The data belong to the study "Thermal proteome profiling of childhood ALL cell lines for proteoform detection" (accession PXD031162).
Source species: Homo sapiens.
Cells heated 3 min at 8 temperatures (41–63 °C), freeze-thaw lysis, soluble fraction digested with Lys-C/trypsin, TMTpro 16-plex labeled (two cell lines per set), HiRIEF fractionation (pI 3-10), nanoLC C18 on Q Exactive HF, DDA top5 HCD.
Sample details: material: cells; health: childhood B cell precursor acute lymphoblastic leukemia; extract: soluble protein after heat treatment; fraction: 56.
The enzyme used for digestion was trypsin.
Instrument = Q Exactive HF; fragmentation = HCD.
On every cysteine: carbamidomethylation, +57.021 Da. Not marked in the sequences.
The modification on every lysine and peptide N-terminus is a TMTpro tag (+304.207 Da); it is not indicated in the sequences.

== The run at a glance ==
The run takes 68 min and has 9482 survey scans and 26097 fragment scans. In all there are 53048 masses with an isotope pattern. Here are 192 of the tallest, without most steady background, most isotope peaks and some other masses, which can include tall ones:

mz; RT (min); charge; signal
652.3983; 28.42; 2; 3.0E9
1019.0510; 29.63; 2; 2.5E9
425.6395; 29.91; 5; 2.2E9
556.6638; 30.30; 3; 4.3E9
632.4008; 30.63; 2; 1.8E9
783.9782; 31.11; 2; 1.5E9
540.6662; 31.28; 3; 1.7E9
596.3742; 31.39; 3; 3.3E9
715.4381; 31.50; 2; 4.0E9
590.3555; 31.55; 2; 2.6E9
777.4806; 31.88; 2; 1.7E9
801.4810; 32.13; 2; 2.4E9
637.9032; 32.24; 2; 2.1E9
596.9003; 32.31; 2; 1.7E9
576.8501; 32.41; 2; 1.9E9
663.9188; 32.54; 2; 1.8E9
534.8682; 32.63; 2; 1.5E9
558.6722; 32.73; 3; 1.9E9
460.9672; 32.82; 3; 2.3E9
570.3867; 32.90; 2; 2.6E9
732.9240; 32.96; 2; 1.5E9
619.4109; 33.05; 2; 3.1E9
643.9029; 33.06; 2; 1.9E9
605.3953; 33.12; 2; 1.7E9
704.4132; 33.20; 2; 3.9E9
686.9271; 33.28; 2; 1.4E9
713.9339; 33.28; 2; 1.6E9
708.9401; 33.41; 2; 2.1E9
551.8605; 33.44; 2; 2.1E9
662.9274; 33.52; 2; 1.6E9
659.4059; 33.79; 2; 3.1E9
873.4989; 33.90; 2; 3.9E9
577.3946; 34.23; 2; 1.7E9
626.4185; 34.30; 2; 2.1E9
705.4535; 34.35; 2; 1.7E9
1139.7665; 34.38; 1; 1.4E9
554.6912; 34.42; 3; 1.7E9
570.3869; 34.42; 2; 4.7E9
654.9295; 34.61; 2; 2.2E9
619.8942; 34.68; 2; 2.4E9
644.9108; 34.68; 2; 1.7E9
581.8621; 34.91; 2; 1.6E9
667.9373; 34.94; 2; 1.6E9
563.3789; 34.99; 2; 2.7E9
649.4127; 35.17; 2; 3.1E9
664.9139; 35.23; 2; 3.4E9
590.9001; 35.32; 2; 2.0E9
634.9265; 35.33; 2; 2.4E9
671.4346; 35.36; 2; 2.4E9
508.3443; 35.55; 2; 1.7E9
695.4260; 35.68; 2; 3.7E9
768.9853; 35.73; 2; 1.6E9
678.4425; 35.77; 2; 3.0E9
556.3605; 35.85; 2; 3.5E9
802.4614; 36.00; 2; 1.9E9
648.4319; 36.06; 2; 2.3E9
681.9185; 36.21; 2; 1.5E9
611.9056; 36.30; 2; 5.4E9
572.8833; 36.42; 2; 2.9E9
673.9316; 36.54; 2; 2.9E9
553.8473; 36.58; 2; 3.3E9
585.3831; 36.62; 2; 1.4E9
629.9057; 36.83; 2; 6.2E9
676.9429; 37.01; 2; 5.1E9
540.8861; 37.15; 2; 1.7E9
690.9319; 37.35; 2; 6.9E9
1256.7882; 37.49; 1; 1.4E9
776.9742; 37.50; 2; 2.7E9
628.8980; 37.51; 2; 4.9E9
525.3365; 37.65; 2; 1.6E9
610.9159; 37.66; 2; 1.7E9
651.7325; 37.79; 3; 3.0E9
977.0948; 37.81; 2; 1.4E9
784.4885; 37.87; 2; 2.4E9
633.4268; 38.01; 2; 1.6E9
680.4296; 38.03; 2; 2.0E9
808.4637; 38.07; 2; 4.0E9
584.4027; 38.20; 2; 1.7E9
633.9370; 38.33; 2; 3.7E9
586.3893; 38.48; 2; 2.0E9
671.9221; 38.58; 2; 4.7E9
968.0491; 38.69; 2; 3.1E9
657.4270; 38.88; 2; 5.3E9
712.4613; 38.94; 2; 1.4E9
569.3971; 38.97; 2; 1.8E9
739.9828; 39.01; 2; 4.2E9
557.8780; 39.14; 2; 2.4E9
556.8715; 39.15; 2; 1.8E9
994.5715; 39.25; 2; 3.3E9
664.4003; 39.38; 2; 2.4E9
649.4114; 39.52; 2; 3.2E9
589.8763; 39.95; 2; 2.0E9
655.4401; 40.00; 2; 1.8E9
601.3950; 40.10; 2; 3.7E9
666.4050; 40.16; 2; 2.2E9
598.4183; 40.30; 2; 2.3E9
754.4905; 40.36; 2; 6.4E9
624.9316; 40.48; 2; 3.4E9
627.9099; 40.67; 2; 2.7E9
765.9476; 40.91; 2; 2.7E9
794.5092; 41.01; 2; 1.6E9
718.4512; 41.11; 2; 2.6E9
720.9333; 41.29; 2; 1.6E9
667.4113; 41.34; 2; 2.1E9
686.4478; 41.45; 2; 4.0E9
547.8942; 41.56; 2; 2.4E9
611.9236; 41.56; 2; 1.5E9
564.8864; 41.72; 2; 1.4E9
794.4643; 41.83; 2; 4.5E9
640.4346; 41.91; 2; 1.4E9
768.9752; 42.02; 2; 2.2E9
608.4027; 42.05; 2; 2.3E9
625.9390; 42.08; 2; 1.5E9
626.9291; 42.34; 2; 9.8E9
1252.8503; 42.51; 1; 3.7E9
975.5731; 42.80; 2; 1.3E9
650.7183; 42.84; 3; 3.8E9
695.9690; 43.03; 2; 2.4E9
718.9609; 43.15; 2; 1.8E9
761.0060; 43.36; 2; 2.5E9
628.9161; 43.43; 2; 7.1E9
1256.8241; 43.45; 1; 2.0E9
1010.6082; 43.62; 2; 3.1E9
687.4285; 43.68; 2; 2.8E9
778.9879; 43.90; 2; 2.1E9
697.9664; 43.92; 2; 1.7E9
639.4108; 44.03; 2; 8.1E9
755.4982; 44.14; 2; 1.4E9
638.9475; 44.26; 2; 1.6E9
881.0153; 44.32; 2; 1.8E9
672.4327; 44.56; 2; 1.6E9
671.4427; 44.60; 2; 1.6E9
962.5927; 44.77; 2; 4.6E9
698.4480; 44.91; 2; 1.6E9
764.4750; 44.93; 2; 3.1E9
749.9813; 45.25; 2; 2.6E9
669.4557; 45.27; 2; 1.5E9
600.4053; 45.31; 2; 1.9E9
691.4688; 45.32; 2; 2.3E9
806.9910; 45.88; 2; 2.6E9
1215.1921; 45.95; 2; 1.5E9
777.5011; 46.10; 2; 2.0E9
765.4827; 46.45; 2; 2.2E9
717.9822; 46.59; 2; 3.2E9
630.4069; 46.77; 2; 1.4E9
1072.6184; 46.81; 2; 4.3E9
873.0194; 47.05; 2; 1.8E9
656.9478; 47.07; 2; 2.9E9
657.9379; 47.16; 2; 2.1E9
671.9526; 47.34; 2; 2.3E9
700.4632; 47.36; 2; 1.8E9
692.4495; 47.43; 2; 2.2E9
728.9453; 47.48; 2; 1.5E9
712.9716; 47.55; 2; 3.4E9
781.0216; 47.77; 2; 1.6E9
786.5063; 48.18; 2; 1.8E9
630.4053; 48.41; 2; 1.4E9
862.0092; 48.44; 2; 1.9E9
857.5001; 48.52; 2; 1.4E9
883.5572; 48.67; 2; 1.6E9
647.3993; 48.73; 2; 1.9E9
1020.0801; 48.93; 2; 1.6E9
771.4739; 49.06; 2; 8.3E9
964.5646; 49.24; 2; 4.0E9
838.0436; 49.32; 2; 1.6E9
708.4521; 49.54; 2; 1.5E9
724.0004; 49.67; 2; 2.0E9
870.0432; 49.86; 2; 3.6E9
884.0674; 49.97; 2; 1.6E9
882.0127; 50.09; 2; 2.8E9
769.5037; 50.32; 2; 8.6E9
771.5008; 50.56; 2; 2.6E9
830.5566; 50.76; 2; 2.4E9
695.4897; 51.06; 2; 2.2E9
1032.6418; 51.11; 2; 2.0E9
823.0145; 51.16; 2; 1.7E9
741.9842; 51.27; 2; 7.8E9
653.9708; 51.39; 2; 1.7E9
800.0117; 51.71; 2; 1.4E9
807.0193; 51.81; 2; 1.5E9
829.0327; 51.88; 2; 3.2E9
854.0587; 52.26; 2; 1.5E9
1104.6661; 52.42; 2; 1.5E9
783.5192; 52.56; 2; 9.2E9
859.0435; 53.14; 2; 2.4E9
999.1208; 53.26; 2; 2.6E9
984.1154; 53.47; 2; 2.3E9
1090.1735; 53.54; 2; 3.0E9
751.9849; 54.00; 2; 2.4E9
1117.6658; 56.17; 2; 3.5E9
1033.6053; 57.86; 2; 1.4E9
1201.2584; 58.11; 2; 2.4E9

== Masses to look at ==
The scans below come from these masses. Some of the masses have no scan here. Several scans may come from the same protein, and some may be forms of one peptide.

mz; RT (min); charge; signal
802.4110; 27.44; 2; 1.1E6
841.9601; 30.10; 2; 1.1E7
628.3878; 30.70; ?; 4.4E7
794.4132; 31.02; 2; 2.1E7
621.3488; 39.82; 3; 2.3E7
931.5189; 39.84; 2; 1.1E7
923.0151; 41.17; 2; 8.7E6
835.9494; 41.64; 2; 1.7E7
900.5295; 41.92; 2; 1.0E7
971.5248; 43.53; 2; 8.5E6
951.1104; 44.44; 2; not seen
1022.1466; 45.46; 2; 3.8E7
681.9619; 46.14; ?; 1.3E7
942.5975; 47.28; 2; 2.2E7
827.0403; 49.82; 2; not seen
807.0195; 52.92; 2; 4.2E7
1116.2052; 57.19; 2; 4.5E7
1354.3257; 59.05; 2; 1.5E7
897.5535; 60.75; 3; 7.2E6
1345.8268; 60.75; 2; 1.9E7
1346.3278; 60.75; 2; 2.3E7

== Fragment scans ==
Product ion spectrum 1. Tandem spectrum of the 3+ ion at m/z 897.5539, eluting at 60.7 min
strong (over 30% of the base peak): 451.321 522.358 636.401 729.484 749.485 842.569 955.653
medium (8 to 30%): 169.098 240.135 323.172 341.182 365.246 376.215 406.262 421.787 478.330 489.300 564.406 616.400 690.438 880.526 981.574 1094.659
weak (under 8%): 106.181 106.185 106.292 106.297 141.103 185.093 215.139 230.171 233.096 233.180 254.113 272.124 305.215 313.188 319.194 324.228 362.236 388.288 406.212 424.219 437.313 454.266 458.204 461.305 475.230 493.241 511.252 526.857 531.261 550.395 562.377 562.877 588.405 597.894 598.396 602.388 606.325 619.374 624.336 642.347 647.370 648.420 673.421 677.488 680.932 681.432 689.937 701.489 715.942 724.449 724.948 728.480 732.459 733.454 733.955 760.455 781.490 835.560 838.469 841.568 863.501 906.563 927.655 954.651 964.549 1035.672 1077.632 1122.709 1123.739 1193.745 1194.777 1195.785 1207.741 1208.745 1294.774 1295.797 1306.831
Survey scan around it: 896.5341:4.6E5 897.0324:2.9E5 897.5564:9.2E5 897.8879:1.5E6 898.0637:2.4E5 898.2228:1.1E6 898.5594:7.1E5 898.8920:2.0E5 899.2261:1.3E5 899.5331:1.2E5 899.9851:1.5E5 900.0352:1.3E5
Fragment annotation:
m/z 451.321: y1
m/z 522.358: y2
m/z 636.401: y3
m/z 749.485: y4
m/z 880.526: y5
m/z 981.574: y6
m/z 1094.659: y7
m/z 1207.741: y8
m/z 1294.774: y9
m/z 406.262: b1
m/z 616.400: b3
m/z 729.484: b4
m/z 842.569: b5
m/z 955.653: b6
m/z 1123.739: b8
m/z 1194.777: b9
m/z 619.374: y3-17
m/z 732.459: y4-17
m/z 863.501: y5-17
m/z 964.549: y6-17
m/z 1077.632: y7-17
m/z 588.405: a3
m/z 701.489: a4
m/z 927.655: a6
m/z 141.103: int PA-28
m/z 169.098: int PA
m/z 215.139: int IT
m/z 233.096: int TM
m/z 240.135: int PAA
m/z 324.228: int PII
m/z 341.182: int PAAT
m/z 437.313: int PIII
m/z 550.395: int PIIII
m/z 305.215: intact tag
m/z 1195.785: b9 isotope
m/z 1208.745: y8 isotope
Assignment: TPIIIIPAATTSLITMLNAK
Estimated confidence: 99%
Source protein: Parafibromin (CDC73, Q6P1J9)

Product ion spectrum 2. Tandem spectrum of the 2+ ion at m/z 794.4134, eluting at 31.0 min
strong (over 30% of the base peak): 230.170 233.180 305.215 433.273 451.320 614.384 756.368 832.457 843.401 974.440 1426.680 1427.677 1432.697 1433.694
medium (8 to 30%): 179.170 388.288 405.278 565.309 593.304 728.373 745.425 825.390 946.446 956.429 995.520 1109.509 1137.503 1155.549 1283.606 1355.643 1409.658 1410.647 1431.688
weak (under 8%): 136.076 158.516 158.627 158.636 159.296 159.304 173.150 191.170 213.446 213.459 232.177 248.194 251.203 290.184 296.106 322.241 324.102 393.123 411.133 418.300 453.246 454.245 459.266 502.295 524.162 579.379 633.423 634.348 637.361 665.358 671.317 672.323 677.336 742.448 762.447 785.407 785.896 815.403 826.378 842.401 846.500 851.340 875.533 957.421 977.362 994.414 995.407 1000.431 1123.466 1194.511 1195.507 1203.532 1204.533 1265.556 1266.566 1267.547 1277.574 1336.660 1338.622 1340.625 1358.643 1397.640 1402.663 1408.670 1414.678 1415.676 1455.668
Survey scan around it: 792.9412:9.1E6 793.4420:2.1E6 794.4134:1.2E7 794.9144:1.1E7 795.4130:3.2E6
Fragment annotation:
m/z 451.320: y1
m/z 614.384: y2
m/z 745.425: y3
m/z 832.457: y4
m/z 995.520: y5
m/z 1155.549: y6
m/z 433.273: b1
m/z 593.304: b2
m/z 756.368: b3
m/z 843.401: b4
m/z 974.440: b5
m/z 1137.503: b6
m/z 825.390: b4-18
m/z 826.378: b4-17
m/z 956.429: b5-18
m/z 957.421: b5-17
m/z 405.278: a1
m/z 565.309: a2
m/z 728.373: a3
m/z 815.403: a4
m/z 946.446: a5
m/z 1109.509: a6
m/z 785.407: p-18^2+
m/z 785.896: p-17^2+
m/z 296.106: int CY-28
m/z 324.102: int CY
m/z 393.123: int CYS-18
m/z 411.133: int CYS
m/z 136.076: immonium Y
m/z 305.215: intact tag
Assignment: QCYSMYK
Estimated confidence: 99%
Source protein: Vacuolar fusion protein CCZ1 homolog (CCZ1, P86791)

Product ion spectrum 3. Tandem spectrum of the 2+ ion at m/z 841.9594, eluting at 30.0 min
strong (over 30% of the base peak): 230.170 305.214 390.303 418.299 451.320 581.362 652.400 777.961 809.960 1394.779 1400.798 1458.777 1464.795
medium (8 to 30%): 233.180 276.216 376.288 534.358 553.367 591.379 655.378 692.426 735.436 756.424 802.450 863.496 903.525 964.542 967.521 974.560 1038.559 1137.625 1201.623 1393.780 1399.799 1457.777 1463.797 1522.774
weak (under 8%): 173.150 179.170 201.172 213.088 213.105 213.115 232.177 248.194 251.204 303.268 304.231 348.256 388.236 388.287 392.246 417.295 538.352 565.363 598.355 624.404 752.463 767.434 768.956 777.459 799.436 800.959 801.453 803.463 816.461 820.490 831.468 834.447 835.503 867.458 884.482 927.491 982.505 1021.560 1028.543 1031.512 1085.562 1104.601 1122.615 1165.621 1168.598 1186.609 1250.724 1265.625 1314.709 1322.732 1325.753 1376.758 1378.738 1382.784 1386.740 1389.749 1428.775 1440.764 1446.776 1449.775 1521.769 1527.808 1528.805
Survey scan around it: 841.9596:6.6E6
Fragment annotation:
m/z 451.320: y1
m/z 598.355: y2
m/z 655.378: y3
m/z 756.424: y4
m/z 884.482: y5
m/z 1031.512: y6
m/z 1265.625: y8
m/z 418.299: b1
m/z 581.362: b2
m/z 652.400: b3
m/z 799.436: b4
m/z 927.491: b5
m/z 1028.543: b6
m/z 1085.562: b7
m/z 534.358: y2-64
m/z 591.379: y3-64
m/z 692.426: y4-64
m/z 820.490: y5-64
m/z 867.458: y5-17
m/z 967.521: y6-64
m/z 1038.559: y7-64
m/z 1201.623: y8-64
m/z 735.436: b4-64
m/z 863.496: b5-64
m/z 964.542: b6-64
m/z 1021.560: b7-64
m/z 1168.598: b8-64
m/z 390.303: a1
m/z 553.367: a2
m/z 624.404: a3
m/z 809.960: p-64^2+
m/z 305.214: intact tag
Assignment: LYAM(ox)QTGM(ox)K
Estimated confidence: 99%
Source protein: Vacuolar protein sorting-associated protein VTA1 homolog (VTA1, Q9NP79)

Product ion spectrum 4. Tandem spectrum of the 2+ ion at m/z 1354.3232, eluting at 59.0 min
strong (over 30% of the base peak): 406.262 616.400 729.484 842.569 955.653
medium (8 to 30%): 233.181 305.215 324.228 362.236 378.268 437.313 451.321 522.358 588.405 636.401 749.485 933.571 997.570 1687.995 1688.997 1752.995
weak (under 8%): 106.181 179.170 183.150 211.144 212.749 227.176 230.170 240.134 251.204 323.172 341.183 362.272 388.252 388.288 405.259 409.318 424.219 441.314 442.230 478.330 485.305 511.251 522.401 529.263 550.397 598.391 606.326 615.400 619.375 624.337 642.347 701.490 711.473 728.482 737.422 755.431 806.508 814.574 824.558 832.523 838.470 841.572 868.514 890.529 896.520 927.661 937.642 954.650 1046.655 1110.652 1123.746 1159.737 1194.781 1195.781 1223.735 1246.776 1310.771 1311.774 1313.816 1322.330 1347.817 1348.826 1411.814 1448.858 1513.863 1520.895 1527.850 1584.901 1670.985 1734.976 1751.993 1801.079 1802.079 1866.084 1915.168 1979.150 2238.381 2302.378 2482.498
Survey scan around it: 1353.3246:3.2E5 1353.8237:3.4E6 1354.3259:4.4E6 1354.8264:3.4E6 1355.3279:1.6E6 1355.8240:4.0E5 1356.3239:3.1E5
Fragment annotation:
m/z 451.321: y1
m/z 522.358: y2
m/z 636.401: y3
m/z 749.485: y4
m/z 896.520: y5
m/z 997.570: y6
m/z 1110.652: y7
m/z 1223.735: y8
m/z 1310.771: y9
m/z 1411.814: y10
m/z 1751.993: y14
m/z 406.262: b1
m/z 616.400: b3
m/z 729.484: b4
m/z 842.569: b5
m/z 955.653: b6
m/z 1123.746: b8
m/z 1194.781: b9
m/z 619.375: y3-17
m/z 832.523: y5-64
m/z 933.571: y6-64
m/z 1046.655: y7-64
m/z 1159.737: y8-64
m/z 1246.776: y9-64
m/z 1347.817: y10-64
m/z 1448.858: y11-64
m/z 1687.995: y14-64
m/z 1734.976: y14-17
m/z 1801.079: y15-64
m/z 485.305: b2-18
m/z 598.391: b3-18
m/z 711.473: b4-18
m/z 824.558: b5-18
m/z 937.642: b6-18
m/z 378.268: a1
m/z 588.405: a3
m/z 701.490: a4
m/z 814.574: a5
m/z 927.661: a6
m/z 183.150: int PI-28
m/z 211.144: int PI
m/z 227.176: int II
m/z 240.134: int PAA
m/z 324.228: int PII
m/z 341.183: int PAAT
m/z 437.313: int PIII
m/z 442.230: int PAATT
m/z 529.263: int PAATTS
m/z 550.397: int PIIII
m/z 305.215: intact tag
m/z 1195.781: b9 isotope
m/z 1311.774: y9 isotope
m/z 1348.826: y10-64 isotope
m/z 1688.997: y14-64 isotope
m/z 1752.995: y14 isotope
m/z 1802.079: y15-64 isotope
Assignment: TPIIIIPAATTSLITM(ox)LNAK selected as M+1
Estimated confidence: 99%
Source protein: Parafibromin (CDC73, Q6P1J9)

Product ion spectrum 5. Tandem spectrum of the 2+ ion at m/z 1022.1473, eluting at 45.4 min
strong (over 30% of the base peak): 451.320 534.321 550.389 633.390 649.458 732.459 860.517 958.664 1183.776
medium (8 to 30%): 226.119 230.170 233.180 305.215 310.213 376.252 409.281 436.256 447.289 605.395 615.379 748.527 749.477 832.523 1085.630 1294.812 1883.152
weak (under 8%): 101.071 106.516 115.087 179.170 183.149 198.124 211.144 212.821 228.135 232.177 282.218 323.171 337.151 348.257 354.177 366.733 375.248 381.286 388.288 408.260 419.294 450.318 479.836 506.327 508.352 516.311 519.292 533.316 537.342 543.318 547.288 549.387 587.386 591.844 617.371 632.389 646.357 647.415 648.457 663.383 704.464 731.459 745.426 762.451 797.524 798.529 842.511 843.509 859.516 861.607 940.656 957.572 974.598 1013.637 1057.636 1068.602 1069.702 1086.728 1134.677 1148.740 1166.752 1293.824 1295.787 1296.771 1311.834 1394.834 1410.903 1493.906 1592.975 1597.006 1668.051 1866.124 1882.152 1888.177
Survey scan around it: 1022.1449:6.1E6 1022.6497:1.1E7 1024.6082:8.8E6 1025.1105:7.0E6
Fragment annotation:
m/z 451.320: y1
m/z 550.389: y2
m/z 649.458: y3
m/z 748.527: y4
m/z 861.607: y5
m/z 958.664: y6
m/z 1086.728: y7
m/z 1183.776: y8
m/z 1311.834: y9
m/z 1410.903: y10
m/z 1597.006: y12
m/z 1668.051: y13
m/z 376.252: b1
m/z 447.289: b2
m/z 534.321: b3
m/z 633.390: b4
m/z 732.459: b5
m/z 860.517: b6
m/z 957.572: b7
m/z 1085.630: b8
m/z 1394.834: b11
m/z 1493.906: b12
m/z 1592.975: b13
m/z 1069.702: y7-17
m/z 1166.752: y8-17
m/z 1294.812: y9-17
m/z 516.311: b3-18
m/z 615.379: b4-18
m/z 842.511: b6-18
m/z 1068.602: b8-17
m/z 348.257: a1
m/z 419.294: a2
m/z 506.327: a3
m/z 605.395: a4
m/z 704.464: a5
m/z 832.523: a6
m/z 1057.636: a8
m/z 1013.637: p-17^2+
m/z 183.149: int PL-28
m/z 198.124: int QP-28
m/z 211.144: int PL
m/z 226.119: int QP
m/z 228.135: int VQ
m/z 310.213: int PLV
m/z 323.171: int PQP
m/z 354.177: int QPQ
m/z 409.281: int PLVV
m/z 436.256: int PQPL
m/z 508.352: int PLVVV
m/z 101.071: immonium Q
m/z 305.215: intact tag
m/z 843.509: b6-18 isotope
Assignment: AASVVQPQPLVVVK
Estimated confidence: 99%
Source protein: Bromodomain-containing protein 4 (BRD4, O60885)

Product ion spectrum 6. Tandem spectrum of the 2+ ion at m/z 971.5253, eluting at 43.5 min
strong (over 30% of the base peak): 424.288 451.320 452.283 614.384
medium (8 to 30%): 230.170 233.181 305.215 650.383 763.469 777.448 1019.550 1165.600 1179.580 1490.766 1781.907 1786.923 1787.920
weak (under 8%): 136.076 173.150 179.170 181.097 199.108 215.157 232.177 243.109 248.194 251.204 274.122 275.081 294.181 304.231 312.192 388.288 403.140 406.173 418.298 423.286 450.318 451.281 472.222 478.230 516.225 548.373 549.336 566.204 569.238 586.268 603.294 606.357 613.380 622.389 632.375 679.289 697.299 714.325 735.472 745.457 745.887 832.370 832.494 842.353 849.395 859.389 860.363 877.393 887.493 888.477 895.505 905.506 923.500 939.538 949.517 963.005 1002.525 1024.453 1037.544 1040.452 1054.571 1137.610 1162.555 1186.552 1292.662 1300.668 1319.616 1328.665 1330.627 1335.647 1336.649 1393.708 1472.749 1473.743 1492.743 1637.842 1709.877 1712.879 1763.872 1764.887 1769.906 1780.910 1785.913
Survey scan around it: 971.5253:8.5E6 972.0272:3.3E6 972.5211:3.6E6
Fragment annotation:
m/z 451.320: y1
m/z 614.384: y2
m/z 777.448: y3
m/z 905.506: y4
m/z 1019.550: y5
m/z 1179.580: y6
m/z 1292.662: y7
m/z 1393.708: y8
m/z 1490.766: y9
m/z 745.887: y9^2+
m/z 452.283: b1
m/z 549.336: b2
m/z 650.383: b3
m/z 763.469: b4
m/z 923.500: b5
m/z 1037.544: b6
m/z 1165.600: b7
m/z 1328.665: b8
m/z 887.493: y4-18
m/z 888.477: y4-17
m/z 1002.525: y5-17
m/z 1162.555: y6-17
m/z 1472.749: y9-18
m/z 632.375: b3-18
m/z 745.457: b4-18
m/z 424.288: a1
m/z 622.389: a3
m/z 735.472: a4
m/z 895.505: a5
m/z 1137.610: a7
m/z 1300.668: a8
m/z 963.005: p-17^2+
m/z 181.097: int PT-18
m/z 199.108: int PT
m/z 243.109: int NQ
m/z 274.122: int LC
m/z 275.081: int CN
m/z 294.181: int PTL-18
m/z 312.192: int PTL
m/z 403.140: int CNQ
m/z 406.173: int NQY
m/z 472.222: int PTLC
m/z 516.225: int LCNQ
m/z 566.204: int CNQY
m/z 569.238: int NQYY
m/z 586.268: int PTLCN
m/z 714.325: int PTLCNQ
m/z 136.076: immonium Y
m/z 305.215: intact tag
Assignment: FPTLCNQYYK
Estimated confidence: 99%
Source protein: Exportin-4 (XPO4, Q9C0E2)

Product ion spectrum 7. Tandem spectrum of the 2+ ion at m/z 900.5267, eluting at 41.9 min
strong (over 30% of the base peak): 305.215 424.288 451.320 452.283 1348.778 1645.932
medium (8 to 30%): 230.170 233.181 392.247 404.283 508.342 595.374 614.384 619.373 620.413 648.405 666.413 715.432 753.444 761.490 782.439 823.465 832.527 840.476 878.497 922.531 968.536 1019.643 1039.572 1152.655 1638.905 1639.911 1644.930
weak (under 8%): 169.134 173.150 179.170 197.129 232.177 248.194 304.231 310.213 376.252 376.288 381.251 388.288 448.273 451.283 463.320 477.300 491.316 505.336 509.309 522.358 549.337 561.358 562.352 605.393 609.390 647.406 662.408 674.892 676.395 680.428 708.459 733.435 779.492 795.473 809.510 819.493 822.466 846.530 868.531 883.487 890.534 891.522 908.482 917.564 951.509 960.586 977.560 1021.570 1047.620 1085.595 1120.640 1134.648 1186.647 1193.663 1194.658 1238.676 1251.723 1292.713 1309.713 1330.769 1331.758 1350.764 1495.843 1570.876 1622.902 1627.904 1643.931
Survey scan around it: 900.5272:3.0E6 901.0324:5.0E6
Fragment annotation:
m/z 451.320: y1
m/z 508.342: y2
m/z 609.390: y3
m/z 666.413: y4
m/z 753.444: y5
m/z 840.476: y6
m/z 968.536: y7
m/z 1039.572: y8
m/z 1152.655: y9
m/z 1251.723: y10
m/z 1348.778: y11
m/z 674.892: y11^2+
m/z 452.283: b1
m/z 549.337: b2
m/z 648.405: b3
m/z 761.490: b4
m/z 832.527: b5
m/z 960.586: b6
m/z 1047.620: b7
m/z 1134.648: b8
m/z 1292.713: b10
m/z 491.316: y2-17
m/z 822.466: y6-18
m/z 951.509: y7-17
m/z 1021.570: y8-18
m/z 1330.769: y11-18
m/z 1331.758: y11-17
m/z 424.288: a1
m/z 620.413: a3
m/z 891.522: p-18^2+
m/z 169.134: int PV-28
m/z 197.129: int PV
m/z 310.213: int PVL
m/z 381.251: int PVLA
m/z 509.309: int PVLAQ
m/z 305.215: intact tag
Assignment: FPVLAQSSGTGK
Estimated confidence: 99%
Source protein: mRNA-decapping enzyme 1B (DCP1B, Q8IZD4)

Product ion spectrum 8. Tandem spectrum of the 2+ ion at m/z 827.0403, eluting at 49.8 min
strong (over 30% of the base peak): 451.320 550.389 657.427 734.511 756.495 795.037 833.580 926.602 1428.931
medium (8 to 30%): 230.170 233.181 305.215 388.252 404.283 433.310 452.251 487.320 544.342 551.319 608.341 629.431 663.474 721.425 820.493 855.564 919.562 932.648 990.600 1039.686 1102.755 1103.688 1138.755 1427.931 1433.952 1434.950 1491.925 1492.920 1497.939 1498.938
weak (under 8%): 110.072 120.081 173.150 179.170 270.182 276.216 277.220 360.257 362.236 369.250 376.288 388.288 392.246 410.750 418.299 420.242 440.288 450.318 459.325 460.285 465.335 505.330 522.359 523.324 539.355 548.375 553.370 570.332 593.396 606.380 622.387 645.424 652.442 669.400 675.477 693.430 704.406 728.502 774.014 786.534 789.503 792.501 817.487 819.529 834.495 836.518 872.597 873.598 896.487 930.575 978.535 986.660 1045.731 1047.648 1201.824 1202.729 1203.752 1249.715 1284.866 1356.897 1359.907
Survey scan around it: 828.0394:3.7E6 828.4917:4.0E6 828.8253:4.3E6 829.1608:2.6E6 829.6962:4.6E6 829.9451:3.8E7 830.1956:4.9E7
Fragment annotation:
m/z 451.320: y1
m/z 550.389: y2
m/z 663.474: y3
m/z 734.511: y4
m/z 833.580: y5
m/z 932.648: y6
m/z 1045.731: y7
m/z 1102.755: y8
m/z 1201.824: y9
m/z 452.251: b1
m/z 551.319: b2
m/z 608.341: b3
m/z 721.425: b4
m/z 820.493: b5
m/z 919.562: b6
m/z 990.600: b7
m/z 1103.688: b8
m/z 433.310: y1-18
m/z 487.320: b2-64
m/z 544.342: b3-64
m/z 657.427: b4-64
m/z 756.495: b5-64
m/z 855.564: b6-64
m/z 926.602: b7-64
m/z 1039.686: b8-64
m/z 1138.755: b9-64
m/z 523.324: a2
m/z 693.430: a4
m/z 792.501: a5
m/z 795.037: p-64^2+
m/z 270.182: int VGL
m/z 369.250: int VGLV
m/z 305.215: intact tag
Assignment: M(ox)VGLVVAIVK
Estimated confidence: 99%
Source protein: Pseudouridylate synthase 1 homolog (PUS1, Q9Y606)

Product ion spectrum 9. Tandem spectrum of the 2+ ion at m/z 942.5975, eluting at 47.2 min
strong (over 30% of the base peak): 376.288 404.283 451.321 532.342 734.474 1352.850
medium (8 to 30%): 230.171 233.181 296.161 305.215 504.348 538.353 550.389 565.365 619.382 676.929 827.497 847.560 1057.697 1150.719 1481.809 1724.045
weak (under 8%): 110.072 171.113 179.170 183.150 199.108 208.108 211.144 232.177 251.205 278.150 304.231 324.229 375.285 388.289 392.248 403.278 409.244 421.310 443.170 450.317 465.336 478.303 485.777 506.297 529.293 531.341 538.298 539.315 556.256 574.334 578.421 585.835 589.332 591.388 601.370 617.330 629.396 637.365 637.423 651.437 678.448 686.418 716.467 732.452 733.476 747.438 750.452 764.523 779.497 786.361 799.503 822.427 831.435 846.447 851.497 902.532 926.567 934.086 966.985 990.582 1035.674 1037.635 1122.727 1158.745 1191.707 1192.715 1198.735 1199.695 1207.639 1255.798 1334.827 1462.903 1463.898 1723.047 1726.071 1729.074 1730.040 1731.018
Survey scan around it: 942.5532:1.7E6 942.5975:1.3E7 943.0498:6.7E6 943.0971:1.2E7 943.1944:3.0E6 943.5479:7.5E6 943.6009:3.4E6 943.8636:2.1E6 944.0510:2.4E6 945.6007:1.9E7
Fragment annotation:
m/z 451.321: y1
m/z 550.389: y2
m/z 637.423: y3
m/z 734.474: y4
m/z 847.560: y5
m/z 1057.697: y7
m/z 1158.745: y8
m/z 1255.798: y9
m/z 1352.850: y10
m/z 676.929: y10^2+
m/z 404.283: b1
m/z 532.342: b2
m/z 629.396: b3
m/z 827.497: b5
m/z 1037.635: b7
m/z 1150.719: b8
m/z 716.467: y4-18
m/z 1462.903: y11-18
m/z 732.452: y11-17^2+
m/z 376.288: a1
m/z 504.348: a2
m/z 799.503: a5
m/z 1122.727: a8
m/z 934.086: p-17^2+
m/z 171.113: int PT-28
m/z 183.150: int PL-28
m/z 199.108: int PT
m/z 211.144: int PL
m/z 278.150: int PPT-18
m/z 296.161: int PPT
m/z 324.229: int PLL
m/z 409.244: int PTPL
m/z 506.297: int PPTPL
m/z 619.382: int PPTPLL
m/z 305.215: intact tag
m/z 1463.898: y11-18 isotope
Assignment: VQPPTPLLPSVK
Estimated confidence: 99%
Source protein: Bromodomain-containing protein 4 (BRD4, O60885)
Probable second peptide in the scan: VPNACLFTINK [z=2] - y2 565.365, y3 678.448, b4 686.418, y4 779.497, b5 846.447, y5 926.567, y10 1481.809

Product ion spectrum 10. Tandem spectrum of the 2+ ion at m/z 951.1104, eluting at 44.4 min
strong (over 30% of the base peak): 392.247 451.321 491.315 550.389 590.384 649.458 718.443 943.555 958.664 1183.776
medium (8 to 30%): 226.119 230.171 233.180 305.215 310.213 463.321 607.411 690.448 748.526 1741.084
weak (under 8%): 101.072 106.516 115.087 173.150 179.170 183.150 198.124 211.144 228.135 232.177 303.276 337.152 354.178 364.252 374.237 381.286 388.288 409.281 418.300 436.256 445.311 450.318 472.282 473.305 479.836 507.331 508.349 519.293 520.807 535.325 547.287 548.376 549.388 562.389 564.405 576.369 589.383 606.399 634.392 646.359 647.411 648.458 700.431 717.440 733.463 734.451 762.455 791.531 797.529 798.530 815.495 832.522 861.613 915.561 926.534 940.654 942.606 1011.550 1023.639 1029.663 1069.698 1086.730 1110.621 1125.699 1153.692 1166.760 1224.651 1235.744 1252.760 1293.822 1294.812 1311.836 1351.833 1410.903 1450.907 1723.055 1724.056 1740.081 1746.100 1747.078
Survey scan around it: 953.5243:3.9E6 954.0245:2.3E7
Compared with scan 5, the neutral mass is about 142.07 Da lighter. The peaks in common include scan 5's y3, y4, y5, y6, y7, y8, y9 and y10. Shifted by that mass: that scan's b3 to 392.247 (b1 here), b4 to 491.315 (b2 here), b5 to 590.384 (b3 here), b6 to 718.443 (b4 here), b7 to 815.495 (b5 here).
Fragment annotation:
m/z 451.321: y1
m/z 550.389: y2
m/z 649.458: y3
m/z 748.526: y4
m/z 861.613: y5
m/z 958.664: y6
m/z 479.836: y6^2+
m/z 1086.730: y7
m/z 1183.776: y8
m/z 1311.836: y9
m/z 1410.903: y10
m/z 392.247: b1
m/z 491.315: b2
m/z 590.384: b3
m/z 718.443: b4
m/z 815.495: b5
m/z 943.555: b6
m/z 1153.692: b8
m/z 1252.760: b9
m/z 1351.833: b10
m/z 1450.907: b11
m/z 1069.698: y7-17
m/z 1294.812: y9-17
m/z 473.305: b2-18
m/z 700.431: b4-18
m/z 926.534: b6-17
m/z 1235.744: b9-17
m/z 364.252: a1
m/z 463.321: a2
m/z 562.389: a3
m/z 690.448: a4
m/z 915.561: a6
m/z 1125.699: a8
m/z 183.150: int PL-28
m/z 198.124: int QP-28
m/z 211.144: int PL
m/z 226.119: int QP
m/z 228.135: int VQ
m/z 310.213: int PLV
m/z 354.178: int QPQ
m/z 409.281: int PLVV
m/z 436.256: int PQPL
m/z 508.349: int PLVVV
m/z 535.325: int PQPLV
m/z 634.392: int PQPLVV
m/z 101.072: immonium Q
m/z 305.215: intact tag
Assignment: SVVQPQPLVVVK
Estimated confidence: 99%
Source protein: Bromodomain-containing protein 4 (BRD4, O60885)

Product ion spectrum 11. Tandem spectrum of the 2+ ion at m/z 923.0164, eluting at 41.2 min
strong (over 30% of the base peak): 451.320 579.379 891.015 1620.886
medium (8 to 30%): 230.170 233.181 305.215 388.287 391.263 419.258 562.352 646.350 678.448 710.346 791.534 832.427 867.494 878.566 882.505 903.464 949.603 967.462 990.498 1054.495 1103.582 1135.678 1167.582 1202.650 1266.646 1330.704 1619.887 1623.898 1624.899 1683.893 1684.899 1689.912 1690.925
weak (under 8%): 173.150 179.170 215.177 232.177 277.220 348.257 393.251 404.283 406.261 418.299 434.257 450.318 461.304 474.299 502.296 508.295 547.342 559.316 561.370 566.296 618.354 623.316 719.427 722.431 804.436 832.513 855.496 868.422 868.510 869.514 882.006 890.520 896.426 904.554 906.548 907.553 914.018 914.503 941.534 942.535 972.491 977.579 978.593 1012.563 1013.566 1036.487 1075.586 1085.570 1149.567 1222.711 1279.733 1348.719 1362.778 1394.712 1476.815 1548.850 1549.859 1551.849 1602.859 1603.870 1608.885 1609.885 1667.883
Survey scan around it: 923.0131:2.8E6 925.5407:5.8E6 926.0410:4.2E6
Fragment annotation:
m/z 451.320: y1
m/z 579.379: y2
m/z 678.448: y3
m/z 791.534: y4
m/z 878.566: y5
m/z 949.603: y6
m/z 1135.678: y7
m/z 1222.711: y8
m/z 1279.733: y9
m/z 419.258: b1
m/z 566.296: b2
m/z 623.316: b3
m/z 710.346: b4
m/z 896.426: b5
m/z 967.462: b6
m/z 1054.495: b7
m/z 1167.582: b8
m/z 1266.646: b9
m/z 1394.712: b10
m/z 561.370: y2-18
m/z 562.352: y2-17
m/z 1362.778: y10-64
m/z 502.296: b2-64
m/z 559.316: b3-64
m/z 646.350: b4-64
m/z 832.427: b5-64
m/z 903.464: b6-64
m/z 990.498: b7-64
m/z 1036.487: b7-18
m/z 1103.582: b8-64
m/z 1149.567: b8-18
m/z 1202.650: b9-64
m/z 1330.704: b10-64
m/z 391.263: a1
m/z 891.015: p-64^2+
m/z 914.018: p-18^2+
m/z 914.503: p-17^2+
m/z 305.215: intact tag
Assignment: NM(ox)GSWASLVQK
Estimated confidence: 99%
Source protein: Bromodomain-containing protein 4 (BRD4, O60885)

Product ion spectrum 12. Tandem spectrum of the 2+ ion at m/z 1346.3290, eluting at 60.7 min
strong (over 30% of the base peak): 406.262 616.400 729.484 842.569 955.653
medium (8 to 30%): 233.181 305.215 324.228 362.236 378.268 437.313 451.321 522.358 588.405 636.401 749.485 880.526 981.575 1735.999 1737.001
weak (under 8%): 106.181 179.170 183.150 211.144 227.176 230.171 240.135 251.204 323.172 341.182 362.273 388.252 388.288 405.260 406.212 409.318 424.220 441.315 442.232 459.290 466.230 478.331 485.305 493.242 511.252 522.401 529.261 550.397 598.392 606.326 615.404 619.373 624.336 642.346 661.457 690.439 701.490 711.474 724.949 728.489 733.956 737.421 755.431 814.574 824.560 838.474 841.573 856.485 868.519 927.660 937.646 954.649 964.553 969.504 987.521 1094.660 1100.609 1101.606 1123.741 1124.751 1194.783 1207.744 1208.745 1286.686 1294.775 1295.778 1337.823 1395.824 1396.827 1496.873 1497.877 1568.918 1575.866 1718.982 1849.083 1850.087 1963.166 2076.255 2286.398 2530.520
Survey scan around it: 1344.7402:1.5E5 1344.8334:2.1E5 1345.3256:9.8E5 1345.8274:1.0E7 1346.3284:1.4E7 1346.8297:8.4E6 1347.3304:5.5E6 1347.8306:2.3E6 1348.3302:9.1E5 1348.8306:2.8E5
Fragment annotation:
m/z 451.321: y1
m/z 522.358: y2
m/z 636.401: y3
m/z 749.485: y4
m/z 880.526: y5
m/z 981.575: y6
m/z 1094.660: y7
m/z 1207.744: y8
m/z 1294.775: y9
m/z 1395.824: y10
m/z 1496.873: y11
m/z 1735.999: y14
m/z 1849.083: y15
m/z 406.262: b1
m/z 616.400: b3
m/z 729.484: b4
m/z 842.569: b5
m/z 955.653: b6
m/z 1123.741: b8
m/z 1194.783: b9
m/z 619.373: y3-17
m/z 964.553: y6-17
m/z 1718.982: y14-17
m/z 485.305: b2-18
m/z 598.392: b3-18
m/z 711.474: b4-18
m/z 824.560: b5-18
m/z 937.646: b6-18
m/z 378.268: a1
m/z 588.405: a3
m/z 701.490: a4
m/z 814.574: a5
m/z 927.660: a6
m/z 183.150: int PI-28
m/z 211.144: int PI
m/z 227.176: int II
m/z 240.135: int PAA
m/z 324.228: int PII
m/z 341.182: int PAAT
m/z 437.313: int PIII
m/z 442.232: int PAATT
m/z 529.261: int PAATTS
m/z 550.397: int PIIII
m/z 305.215: intact tag
m/z 1124.751: b8 isotope
m/z 1208.745: y8 isotope
m/z 1295.778: y9 isotope
m/z 1396.827: y10 isotope
m/z 1497.877: y11 isotope
m/z 1737.001: y14 isotope
m/z 1850.087: y15 isotope
Assignment: TPIIIIPAATTSLITMLNAK selected as M+1
Estimated confidence: 99%
Source protein: Parafibromin (CDC73, Q6P1J9)

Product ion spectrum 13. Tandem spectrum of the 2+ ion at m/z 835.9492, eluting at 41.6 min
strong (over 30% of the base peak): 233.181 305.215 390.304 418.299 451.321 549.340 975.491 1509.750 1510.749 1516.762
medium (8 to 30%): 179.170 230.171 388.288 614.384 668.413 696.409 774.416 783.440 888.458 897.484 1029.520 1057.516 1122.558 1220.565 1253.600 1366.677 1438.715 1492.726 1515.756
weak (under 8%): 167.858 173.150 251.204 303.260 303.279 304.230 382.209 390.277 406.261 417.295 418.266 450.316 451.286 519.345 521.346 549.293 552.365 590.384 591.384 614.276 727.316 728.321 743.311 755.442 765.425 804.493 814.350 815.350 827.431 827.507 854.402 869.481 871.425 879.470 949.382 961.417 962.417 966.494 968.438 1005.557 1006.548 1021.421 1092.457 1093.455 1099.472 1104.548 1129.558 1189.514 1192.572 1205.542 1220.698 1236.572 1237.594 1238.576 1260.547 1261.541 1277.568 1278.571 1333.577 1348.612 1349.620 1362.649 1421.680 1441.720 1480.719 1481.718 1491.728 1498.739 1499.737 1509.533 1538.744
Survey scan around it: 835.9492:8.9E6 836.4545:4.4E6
Fragment annotation:
m/z 451.321: y1
m/z 614.384: y2
m/z 774.416: y3
m/z 888.458: y4
m/z 975.491: y5
m/z 1122.558: y6
m/z 1253.600: y7
m/z 418.299: b1
m/z 549.340: b2
m/z 696.409: b3
m/z 783.440: b4
m/z 897.484: b5
m/z 1057.516: b6
m/z 871.425: y4-17
m/z 1104.548: y6-18
m/z 1236.572: y7-17
m/z 765.425: b4-18
m/z 879.470: b5-18
m/z 390.304: a1
m/z 521.346: a2
m/z 668.413: a3
m/z 755.442: a4
m/z 1029.520: a6
m/z 827.431: p-17^2+
m/z 305.215: intact tag
Assignment: LMFSNCYK
Estimated confidence: 99%
Source protein: Bromodomain-containing protein 4 (BRD4, O60885) (or a close relative)

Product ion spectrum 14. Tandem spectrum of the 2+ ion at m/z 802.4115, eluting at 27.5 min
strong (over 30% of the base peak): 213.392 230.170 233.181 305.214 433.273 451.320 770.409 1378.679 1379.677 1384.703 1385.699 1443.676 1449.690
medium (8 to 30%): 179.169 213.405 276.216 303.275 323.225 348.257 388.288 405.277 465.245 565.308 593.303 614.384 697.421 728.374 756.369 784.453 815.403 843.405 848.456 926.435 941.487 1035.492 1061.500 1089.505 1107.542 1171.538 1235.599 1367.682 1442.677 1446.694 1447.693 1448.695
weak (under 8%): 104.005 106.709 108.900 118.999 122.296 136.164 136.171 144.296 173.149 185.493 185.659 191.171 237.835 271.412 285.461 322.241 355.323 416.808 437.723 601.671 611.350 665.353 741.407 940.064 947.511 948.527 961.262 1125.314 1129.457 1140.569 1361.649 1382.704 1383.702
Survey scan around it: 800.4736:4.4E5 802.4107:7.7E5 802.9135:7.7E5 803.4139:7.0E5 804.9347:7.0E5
Compared with scan 2, the neutral mass is about 16.00 Da heavier. Shared peaks include that scan's b1, b2, b3, b4, y1 and y2. Shifted by that mass: scan 2's y4 to 848.456, y6 to 1171.538.
Fragment annotation:
m/z 451.320: y1
m/z 614.384: y2
m/z 848.456: y4
m/z 1171.538: y6
m/z 433.273: b1
m/z 593.303: b2
m/z 756.369: b3
m/z 843.405: b4
m/z 697.421: y3-64
m/z 784.453: y4-64
m/z 947.511: y5-64
m/z 1107.542: y6-64
m/z 926.435: b5-64
m/z 1089.505: b6-64
m/z 405.277: a1
m/z 565.308: a2
m/z 728.374: a3
m/z 815.403: a4
m/z 770.409: p-64^2+
m/z 305.214: intact tag
Assignment: QCYSM(ox)YK
Estimated confidence: 98%
Source protein: Vacuolar fusion protein CCZ1 homolog (CCZ1, P86791)

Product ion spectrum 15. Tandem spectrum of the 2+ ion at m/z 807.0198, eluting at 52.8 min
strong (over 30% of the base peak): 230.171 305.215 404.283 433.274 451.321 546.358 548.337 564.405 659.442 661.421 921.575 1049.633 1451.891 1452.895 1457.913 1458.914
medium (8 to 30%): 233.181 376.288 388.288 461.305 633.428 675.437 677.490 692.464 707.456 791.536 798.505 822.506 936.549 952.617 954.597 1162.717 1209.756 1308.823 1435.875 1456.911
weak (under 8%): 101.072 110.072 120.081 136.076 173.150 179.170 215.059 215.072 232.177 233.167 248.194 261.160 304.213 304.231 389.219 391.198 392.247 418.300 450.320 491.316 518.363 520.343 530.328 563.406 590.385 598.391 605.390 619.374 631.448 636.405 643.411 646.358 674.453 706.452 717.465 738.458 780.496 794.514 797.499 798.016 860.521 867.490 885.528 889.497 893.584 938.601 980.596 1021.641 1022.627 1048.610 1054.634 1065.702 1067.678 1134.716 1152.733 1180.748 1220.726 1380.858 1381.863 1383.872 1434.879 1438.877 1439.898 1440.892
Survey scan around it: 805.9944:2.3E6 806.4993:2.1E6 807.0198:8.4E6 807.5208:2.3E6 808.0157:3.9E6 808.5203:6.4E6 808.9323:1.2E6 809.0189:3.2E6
Fragment annotation:
m/z 451.321: y1
m/z 564.405: y2
m/z 692.464: y3
m/z 952.617: y5
m/z 1065.702: y6
m/z 1152.733: y7
m/z 1209.756: y8
m/z 404.283: b1
m/z 461.305: b2
m/z 548.337: b3
m/z 661.421: b4
m/z 921.575: b6
m/z 1049.633: b7
m/z 1162.717: b8
m/z 674.453: y3-18
m/z 675.437: y3-17
m/z 1134.716: y7-18
m/z 530.328: b3-18
m/z 643.411: b4-18
m/z 376.288: a1
m/z 520.343: a3
m/z 633.428: a4
m/z 893.584: a6
m/z 1021.641: a7
m/z 798.016: p-18^2+
m/z 798.505: p-17^2+
m/z 233.167: int IF-28
m/z 261.160: int IF
m/z 389.219: int FLQ
m/z 101.072: immonium Q
m/z 120.081: immonium F
m/z 305.215: intact tag
Assignment: VGSIFLQLK
Estimated confidence: 99%
Source protein: COMM domain-containing protein 7 (COMMD7, Q86VX2)

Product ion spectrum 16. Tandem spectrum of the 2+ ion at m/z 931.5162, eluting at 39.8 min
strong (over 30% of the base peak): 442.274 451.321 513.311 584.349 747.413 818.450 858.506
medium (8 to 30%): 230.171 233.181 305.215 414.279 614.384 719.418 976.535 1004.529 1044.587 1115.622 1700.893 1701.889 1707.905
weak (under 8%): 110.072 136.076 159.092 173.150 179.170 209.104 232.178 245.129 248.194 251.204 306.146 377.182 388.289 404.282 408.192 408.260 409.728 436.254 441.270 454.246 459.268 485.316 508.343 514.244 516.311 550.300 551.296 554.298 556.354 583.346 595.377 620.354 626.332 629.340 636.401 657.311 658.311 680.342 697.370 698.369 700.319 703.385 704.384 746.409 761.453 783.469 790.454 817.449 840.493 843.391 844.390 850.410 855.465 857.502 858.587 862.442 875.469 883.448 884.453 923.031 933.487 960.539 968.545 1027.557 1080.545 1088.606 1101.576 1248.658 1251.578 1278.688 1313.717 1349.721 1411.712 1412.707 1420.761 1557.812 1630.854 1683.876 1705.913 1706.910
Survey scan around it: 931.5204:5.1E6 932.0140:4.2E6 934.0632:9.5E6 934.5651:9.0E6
Fragment annotation:
m/z 451.321: y1
m/z 614.384: y2
m/z 761.453: y3
m/z 858.506: y4
m/z 1044.587: y5
m/z 1115.622: y6
m/z 1278.688: y7
m/z 1349.721: y8
m/z 1420.761: y9
m/z 442.274: b1
m/z 513.311: b2
m/z 584.349: b3
m/z 747.413: b4
m/z 818.450: b5
m/z 409.728: b5^2+
m/z 1004.529: b6
m/z 1101.576: b7
m/z 551.296: b7^2+
m/z 1248.658: b8
m/z 1411.712: b9
m/z 840.493: y4-18
m/z 1027.557: y5-17
m/z 414.279: a1
m/z 485.316: a2
m/z 556.354: a3
m/z 719.418: a4
m/z 790.454: a5
m/z 976.535: a6
m/z 245.129: int PF
m/z 306.146: int AAY
m/z 377.182: int AAYA
m/z 408.192: int PFY
m/z 110.072: immonium H
m/z 136.076: immonium Y
m/z 159.092: immonium W
m/z 305.215: intact tag
m/z 1412.707: b9 isotope
Assignment: HAAYAWPFYK
Estimated confidence: 99%
Source protein: Bromodomain-containing protein 4 (BRD4, O60885) (or a close relative)

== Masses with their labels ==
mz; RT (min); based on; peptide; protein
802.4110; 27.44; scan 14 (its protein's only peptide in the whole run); QCYSM(ox)YK; CCZ1 (rests on one peptide)
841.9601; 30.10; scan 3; LYAM(ox)QTGM(ox)K; VTA1
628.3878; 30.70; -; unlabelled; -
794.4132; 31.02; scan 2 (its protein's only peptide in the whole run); QCYSMYK; CCZ1 (rests on one peptide)
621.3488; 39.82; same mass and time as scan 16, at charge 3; HAAYAWPFYK; BRD4 (or a close relative)
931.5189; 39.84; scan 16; HAAYAWPFYK; BRD4 (or a close relative)
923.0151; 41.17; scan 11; NM(ox)GSWASLVQK; BRD4
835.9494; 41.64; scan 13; LMFSNCYK; BRD4 (or a close relative)
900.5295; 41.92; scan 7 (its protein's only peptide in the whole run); FPVLAQSSGTGK; DCP1B (rests on one peptide)
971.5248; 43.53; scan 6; FPTLCNQYYK; XPO4
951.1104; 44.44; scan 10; SVVQPQPLVVVK; BRD4
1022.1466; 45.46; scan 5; AASVVQPQPLVVVK; BRD4
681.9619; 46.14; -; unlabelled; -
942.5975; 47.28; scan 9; VQPPTPLLPSVK; BRD4
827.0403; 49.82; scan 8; M(ox)VGLVVAIVK; PUS1
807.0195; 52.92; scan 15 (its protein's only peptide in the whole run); VGSIFLQLK; COMMD7 (rests on one peptide)
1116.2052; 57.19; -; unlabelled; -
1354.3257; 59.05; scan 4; TPIIIIPAATTSLITM(ox)LNAK selected as M+1; CDC73
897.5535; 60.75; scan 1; TPIIIIPAATTSLITMLNAK; CDC73
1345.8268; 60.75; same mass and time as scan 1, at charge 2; TPIIIIPAATTSLITMLNAK; CDC73
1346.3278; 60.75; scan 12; TPIIIIPAATTSLITMLNAK selected as M+1; CDC73

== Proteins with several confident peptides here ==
- Scans 5, 9, 10, 11, 13 and 16: 6 peptides of Bromodomain-containing protein 4 (BRD4, O60885). These scans cover residues 369-378, 424-431, 938-949, 1098-1111 and 1198-1208 of its 1362 residues. 2 of the peptides could also come from a close relative.